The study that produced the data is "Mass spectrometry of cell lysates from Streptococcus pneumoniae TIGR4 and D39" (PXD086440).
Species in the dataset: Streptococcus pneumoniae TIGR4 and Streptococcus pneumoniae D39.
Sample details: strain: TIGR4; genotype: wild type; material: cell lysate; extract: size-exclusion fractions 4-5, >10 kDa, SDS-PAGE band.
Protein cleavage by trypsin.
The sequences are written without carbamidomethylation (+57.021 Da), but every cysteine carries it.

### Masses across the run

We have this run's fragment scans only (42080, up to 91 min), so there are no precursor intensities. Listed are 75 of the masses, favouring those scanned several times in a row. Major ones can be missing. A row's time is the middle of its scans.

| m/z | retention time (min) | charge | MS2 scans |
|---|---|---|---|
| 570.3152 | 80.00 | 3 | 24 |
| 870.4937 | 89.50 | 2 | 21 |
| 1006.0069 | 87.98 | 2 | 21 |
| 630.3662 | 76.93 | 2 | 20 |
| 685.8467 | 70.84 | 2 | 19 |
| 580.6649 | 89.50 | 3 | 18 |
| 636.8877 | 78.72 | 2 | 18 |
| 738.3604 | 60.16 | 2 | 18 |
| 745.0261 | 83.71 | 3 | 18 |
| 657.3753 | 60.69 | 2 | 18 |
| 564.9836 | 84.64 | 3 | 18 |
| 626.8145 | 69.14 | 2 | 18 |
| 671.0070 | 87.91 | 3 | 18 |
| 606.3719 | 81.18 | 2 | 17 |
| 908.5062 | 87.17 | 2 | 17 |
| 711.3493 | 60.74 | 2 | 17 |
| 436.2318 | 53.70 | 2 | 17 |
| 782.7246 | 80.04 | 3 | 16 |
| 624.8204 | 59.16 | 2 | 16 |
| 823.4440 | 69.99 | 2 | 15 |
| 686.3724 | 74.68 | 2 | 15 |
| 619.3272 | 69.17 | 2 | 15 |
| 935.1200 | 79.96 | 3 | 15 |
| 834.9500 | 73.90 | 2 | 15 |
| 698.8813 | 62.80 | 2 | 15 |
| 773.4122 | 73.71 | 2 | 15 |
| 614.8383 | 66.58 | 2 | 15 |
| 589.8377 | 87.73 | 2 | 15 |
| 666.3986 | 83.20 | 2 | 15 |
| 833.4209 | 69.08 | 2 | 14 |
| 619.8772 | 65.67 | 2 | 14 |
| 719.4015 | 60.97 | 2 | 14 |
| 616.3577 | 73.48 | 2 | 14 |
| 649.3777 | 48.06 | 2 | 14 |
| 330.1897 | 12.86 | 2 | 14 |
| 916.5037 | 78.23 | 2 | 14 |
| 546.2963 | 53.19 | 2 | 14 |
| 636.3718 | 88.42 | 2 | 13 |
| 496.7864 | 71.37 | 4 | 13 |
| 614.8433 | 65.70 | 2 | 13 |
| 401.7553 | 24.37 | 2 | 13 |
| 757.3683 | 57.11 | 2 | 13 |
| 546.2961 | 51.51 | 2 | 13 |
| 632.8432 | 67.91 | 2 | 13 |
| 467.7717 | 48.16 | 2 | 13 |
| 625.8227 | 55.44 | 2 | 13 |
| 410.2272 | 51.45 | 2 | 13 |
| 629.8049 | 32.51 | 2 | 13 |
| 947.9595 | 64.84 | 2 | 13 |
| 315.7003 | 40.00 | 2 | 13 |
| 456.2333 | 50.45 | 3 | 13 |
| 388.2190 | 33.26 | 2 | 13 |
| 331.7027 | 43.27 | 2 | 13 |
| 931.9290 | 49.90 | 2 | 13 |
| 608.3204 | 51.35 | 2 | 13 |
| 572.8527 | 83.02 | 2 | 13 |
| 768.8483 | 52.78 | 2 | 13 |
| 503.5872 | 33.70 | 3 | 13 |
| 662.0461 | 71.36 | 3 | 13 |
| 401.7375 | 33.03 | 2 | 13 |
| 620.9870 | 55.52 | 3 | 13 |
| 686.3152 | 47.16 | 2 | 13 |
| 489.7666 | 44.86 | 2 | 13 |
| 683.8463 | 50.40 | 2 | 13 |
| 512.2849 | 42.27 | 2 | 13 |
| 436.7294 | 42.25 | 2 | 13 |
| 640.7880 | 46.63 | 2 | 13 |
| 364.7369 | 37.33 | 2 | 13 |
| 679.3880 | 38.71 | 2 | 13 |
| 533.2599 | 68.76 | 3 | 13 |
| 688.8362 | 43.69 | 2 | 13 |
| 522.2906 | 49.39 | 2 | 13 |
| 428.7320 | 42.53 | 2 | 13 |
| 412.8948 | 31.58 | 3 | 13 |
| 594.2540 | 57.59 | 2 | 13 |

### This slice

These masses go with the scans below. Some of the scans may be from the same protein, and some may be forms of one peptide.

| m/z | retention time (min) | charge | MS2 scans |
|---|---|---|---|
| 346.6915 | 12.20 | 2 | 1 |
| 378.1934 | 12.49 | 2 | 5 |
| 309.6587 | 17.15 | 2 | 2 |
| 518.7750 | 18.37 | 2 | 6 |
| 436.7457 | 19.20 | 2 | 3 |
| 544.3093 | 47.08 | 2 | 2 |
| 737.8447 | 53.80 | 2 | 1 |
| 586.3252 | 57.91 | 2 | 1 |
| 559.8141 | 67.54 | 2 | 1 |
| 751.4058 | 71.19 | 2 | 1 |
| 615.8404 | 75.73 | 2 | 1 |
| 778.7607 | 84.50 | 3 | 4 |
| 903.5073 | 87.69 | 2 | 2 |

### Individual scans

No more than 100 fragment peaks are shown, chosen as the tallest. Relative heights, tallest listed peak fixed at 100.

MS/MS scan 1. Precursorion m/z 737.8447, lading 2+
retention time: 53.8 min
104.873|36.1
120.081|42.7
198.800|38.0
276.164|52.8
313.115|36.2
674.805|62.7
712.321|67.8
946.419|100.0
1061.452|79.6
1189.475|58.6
Ranking:
1. ATIQDSFSYGETR, probability 90%
From: Potassium uptake protein, Trk family protein (SPD_0076, A0A0H2ZPD0)
Ion assignments: Imm-F = 120.081 | y2 = 276.164 | y6 = 712.321 | y8 = 946.419 | y9 = 1061.452

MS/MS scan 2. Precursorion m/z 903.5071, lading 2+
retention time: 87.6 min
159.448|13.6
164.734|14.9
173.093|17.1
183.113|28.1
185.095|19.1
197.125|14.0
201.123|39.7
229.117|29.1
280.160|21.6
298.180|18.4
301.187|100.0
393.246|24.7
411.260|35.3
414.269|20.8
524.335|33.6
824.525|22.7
Ranking:
1. EVATTGYFLPVTLLPGK, probability 90%
From: Sucrose operon repressor (scrR, A0A0H2ZNG0)
Ion assignments: internal-AT = 173.093 | a2 = 201.123 | b2 = 229.117 | y3 = 301.187 | internal-LPVT = 411.260 | y4 = 414.269 | y8 = 824.525

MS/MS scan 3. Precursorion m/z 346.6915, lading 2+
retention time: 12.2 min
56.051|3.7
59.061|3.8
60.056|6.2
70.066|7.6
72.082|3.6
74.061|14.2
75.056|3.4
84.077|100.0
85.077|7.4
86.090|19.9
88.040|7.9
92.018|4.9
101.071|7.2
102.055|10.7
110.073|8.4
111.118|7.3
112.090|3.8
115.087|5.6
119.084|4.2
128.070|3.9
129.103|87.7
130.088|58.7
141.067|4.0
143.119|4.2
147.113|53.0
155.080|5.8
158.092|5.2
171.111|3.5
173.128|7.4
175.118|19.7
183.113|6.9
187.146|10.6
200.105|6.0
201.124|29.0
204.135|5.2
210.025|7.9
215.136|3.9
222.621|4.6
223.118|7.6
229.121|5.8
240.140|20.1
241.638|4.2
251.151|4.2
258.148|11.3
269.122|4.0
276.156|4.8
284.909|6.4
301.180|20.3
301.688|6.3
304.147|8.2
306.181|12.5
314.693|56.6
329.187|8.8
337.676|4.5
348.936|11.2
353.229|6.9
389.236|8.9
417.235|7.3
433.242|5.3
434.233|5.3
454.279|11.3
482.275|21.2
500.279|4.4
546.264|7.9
Ranking: no reliable match

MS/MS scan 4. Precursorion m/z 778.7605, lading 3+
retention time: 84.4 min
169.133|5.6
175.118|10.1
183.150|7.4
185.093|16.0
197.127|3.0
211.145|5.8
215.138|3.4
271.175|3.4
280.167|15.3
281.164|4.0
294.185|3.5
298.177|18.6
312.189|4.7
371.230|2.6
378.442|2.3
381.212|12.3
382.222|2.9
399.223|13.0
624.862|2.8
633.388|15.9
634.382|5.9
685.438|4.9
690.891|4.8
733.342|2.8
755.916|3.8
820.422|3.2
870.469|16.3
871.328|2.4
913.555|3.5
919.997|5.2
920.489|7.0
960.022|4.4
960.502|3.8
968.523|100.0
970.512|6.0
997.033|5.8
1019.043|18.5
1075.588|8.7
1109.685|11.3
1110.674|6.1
Ranking:
1. SPLTPVTEEDRPVVEAAAALIR, probability 99%
From: N-acetylneuraminate lyase (SP_1676, A0A0H2UR28)
Ion assignments: internal-PV-CO = 169.133 | y1 = 175.118 | internal-PL-CO = 183.150 | b2 = 185.093 | internal-PV = 197.127 | internal-PL = 211.145 | internal-LT = 215.138 | y2-NH3 = 271.175 | b3-H2O = 280.167 | b3 = 298.177 | internal-PLT = 312.189 | a4 = 371.230 | b4-H2O = 381.212 | b4 = 399.223 | y12++ = 633.388 | y7 = 685.438 | y13++ = 690.891 | y16++ = 870.469 | y9 = 913.555 | y17++ = 919.997 | y18-NH3++ = 960.022 | y18++ = 968.523 | y19++ = 1019.043 | y20++ = 1075.588 | y11 = 1109.685

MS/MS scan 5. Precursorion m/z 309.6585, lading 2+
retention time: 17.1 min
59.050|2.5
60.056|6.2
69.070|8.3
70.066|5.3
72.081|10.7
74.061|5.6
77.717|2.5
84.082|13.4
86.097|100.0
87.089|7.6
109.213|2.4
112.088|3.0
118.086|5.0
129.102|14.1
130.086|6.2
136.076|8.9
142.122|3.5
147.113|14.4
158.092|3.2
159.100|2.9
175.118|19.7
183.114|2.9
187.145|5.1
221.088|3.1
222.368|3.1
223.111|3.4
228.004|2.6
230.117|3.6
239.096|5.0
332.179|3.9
Ranking: none found

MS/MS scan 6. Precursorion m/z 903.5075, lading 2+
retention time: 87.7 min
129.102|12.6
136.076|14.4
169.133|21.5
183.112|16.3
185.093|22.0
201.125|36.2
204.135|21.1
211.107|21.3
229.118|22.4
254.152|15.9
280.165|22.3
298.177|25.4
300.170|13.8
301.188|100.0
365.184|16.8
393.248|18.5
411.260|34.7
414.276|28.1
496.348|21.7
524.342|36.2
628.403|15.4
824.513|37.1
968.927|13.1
Same precursor as scan 2 and at about the same time. Recurring here: scan 2's b2, y3, y4 and y8.
Ranking:
1. EVATTGYFLPVTLLPGK, probability 90%
From: Sucrose operon repressor (scrR, A0A0H2ZNG0)
Ion assignments: y1-H2O = 129.102 | Imm-Y = 136.076 | a2 = 201.125 | y2 = 204.135 | b2-H2O = 211.107 | b2 = 229.118 | internal-PVT-H2O = 280.165 | internal-PVT = 298.177 | y3 = 301.188 | internal-LPVT = 411.260 | y4 = 414.276 | internal-PVTLL = 524.342 | y6 = 628.403 | y8 = 824.513

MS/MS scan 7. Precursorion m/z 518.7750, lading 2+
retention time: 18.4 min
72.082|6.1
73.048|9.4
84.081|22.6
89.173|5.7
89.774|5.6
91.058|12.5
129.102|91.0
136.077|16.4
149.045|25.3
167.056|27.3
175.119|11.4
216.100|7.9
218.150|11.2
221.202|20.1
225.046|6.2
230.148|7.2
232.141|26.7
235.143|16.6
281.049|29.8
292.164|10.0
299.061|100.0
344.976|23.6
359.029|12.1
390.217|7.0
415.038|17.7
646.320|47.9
Ranking: no reliable match

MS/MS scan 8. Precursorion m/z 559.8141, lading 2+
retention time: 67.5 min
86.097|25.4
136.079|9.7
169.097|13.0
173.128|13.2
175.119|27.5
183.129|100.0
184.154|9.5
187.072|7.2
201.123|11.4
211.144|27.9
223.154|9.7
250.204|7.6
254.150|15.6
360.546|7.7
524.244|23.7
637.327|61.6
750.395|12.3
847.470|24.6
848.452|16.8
Ranking:
1. VTAPIISFDR, probability 99%
From: Sucrose operon repressor (scrR, A0A0H2ZNG0)
Ion assignments: Imm-L/I = 86.097 | internal-AP = 169.097 | a2 = 173.128 | y1 = 175.119 | b2 = 201.123 | internal-PI = 211.144 | b3-H2O = 254.150 | y4 = 524.244 | y5 = 637.327 | y7 = 847.470

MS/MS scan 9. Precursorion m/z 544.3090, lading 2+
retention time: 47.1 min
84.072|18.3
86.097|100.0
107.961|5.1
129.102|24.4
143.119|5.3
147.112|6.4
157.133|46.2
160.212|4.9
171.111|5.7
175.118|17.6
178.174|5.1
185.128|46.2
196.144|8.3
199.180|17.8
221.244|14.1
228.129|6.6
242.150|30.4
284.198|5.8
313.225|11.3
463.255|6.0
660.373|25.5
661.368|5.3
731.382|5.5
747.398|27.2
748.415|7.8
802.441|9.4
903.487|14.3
Ranking:
1. LAGVSPTTVSR, probability 99%
From: Sucrose operon repressor (scrR, A0A0H2ZNG0)
Ion assignments: Imm-L/I = 86.097 | a2 = 157.133 | y1 = 175.118 | b2 = 185.128 | b3 = 242.150 | y6 = 660.373 | y7 = 747.398 | y9 = 903.487

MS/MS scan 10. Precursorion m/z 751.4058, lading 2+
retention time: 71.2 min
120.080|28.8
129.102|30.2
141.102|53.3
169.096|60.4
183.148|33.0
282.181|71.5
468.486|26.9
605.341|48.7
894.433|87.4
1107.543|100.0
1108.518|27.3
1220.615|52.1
Ranking:
1. APIINVSSDFSPVR, probability 90%
From: Sucrose operon repressor (scrR, A0A0H2ZNG0)
Ion assignments: Imm-F = 120.080 | a2 = 141.102 | b2 = 169.096 | b3 = 282.181 | y5 = 605.341 | y8 = 894.433 | y10 = 1107.543 | y11 = 1220.615

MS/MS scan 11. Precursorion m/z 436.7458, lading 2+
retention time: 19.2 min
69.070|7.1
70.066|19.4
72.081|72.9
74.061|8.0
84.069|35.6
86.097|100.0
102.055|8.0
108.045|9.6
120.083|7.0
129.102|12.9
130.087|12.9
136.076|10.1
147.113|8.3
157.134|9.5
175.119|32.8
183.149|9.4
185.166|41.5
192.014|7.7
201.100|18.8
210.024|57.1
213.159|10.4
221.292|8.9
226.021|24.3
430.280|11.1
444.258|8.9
Ranking: no peptide assigned

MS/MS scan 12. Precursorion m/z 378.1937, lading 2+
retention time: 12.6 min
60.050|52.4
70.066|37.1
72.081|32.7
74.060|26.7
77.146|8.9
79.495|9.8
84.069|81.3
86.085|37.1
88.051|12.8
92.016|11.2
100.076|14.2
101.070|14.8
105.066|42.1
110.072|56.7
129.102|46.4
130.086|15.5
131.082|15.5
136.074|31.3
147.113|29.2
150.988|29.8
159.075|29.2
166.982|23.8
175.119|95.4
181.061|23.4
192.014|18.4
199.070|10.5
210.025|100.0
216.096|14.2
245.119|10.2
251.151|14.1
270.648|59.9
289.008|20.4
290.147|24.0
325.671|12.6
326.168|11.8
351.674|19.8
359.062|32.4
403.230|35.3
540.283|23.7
Ranking: unassigned

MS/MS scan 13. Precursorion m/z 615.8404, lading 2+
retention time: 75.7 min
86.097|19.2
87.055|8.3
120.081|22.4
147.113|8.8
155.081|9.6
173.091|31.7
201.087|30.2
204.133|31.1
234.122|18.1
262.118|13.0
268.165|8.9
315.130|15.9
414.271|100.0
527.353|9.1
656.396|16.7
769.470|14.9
Ranking:
1. AENFLEIPLGK, probability 99%
From: DNA translocase FtsK (ftsK, P64166)
Ion assignments: Imm-L/I = 86.097 | Imm-N = 87.055 | Imm-F = 120.081 | y1 = 147.113 | a2 = 173.091 | b2 = 201.087 | y2 = 204.133 | internal-NF-CO = 234.122 | internal-NF = 262.118 | internal-PLG = 268.165 | b3 = 315.130 | y4 = 414.271 | y5 = 527.353 | y6 = 656.396 | y7 = 769.470

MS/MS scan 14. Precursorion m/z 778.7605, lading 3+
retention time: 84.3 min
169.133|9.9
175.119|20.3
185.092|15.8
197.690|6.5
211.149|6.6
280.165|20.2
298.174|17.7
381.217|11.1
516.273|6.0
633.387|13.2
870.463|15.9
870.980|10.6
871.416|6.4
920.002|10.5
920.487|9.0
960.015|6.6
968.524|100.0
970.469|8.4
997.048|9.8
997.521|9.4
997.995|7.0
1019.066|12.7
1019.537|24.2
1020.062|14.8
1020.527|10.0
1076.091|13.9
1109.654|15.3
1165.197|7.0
The same precursor as scan 4 and at about the same time. The peaks in common include scan 4's b2, b3, y1, y12++, y16++, y17++ and y18++.
Ranking:
1. SPLTPVTEEDRPVVEAAAALIR, probability 90%
From: N-acetylneuraminate lyase (SP_1676, A0A0H2UR28)
Ion assignments: y1 = 175.119 | b2 = 185.092 | b3-H2O = 280.165 | b3 = 298.174 | b4-H2O = 381.217 | y12++ = 633.387 | y16++ = 870.463 | y17++ = 920.002 | y18-NH3++ = 960.015 | y18++ = 968.524 | y11 = 1109.654

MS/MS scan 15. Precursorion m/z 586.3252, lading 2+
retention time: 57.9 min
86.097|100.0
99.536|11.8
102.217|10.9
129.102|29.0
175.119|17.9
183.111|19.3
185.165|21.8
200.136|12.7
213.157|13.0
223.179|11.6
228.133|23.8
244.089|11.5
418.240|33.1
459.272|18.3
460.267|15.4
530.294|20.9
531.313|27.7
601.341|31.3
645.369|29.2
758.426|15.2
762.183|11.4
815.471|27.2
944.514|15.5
Ranking:
1. INEGLNIGSVR, probability 99%
From: N-acetylneuraminate lyase (SP_1676, A0A0H2UR28)
Ion assignments: Imm-L/I = 86.097 | y1 = 175.119 | a2 = 200.136 | b2 = 228.133 | y4 = 418.240 | y6 = 645.369 | y8 = 815.471 | y9 = 944.514

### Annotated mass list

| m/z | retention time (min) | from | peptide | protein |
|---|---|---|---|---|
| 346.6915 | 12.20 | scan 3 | no label | - |
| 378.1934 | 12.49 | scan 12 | no label | - |
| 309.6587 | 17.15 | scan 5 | no label | - |
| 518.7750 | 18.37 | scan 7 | no label | - |
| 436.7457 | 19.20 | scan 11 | no label | - |
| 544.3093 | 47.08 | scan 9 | LAGVSPTTVSR | scrR |
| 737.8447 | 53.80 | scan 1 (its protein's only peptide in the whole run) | ATIQDSFSYGETR | Potassium uptake protein, Trk family protein (A0A0H2ZPD0) (rests on one peptide) |
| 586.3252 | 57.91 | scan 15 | INEGLNIGSVR | N-acetylneuraminate lyase (A0A0H2UR28) |
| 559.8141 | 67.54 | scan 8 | VTAPIISFDR | scrR |
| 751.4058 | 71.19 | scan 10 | APIINVSSDFSPVR | scrR |
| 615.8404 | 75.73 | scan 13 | AENFLEIPLGK | ftsK |
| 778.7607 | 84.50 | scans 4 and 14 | SPLTPVTEEDRPVVEAAAALIR | N-acetylneuraminate lyase (A0A0H2UR28) |
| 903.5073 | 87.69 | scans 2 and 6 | EVATTGYFLPVTLLPGK | scrR |

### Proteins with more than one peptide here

- Scans 2, 6, 8, 9 and 10: 4 peptides of Sucrose operon repressor (scrR, A0A0H2ZNG0). These scans cover residues 11-21, 135-144, 203-216 and 303-319 of its 321 residues.
- Scans 4, 14 and 15: 2 peptides of N-acetylneuraminate lyase (SP_1676, A0A0H2UR28). These scans cover residues 266-298 of its 305 residues.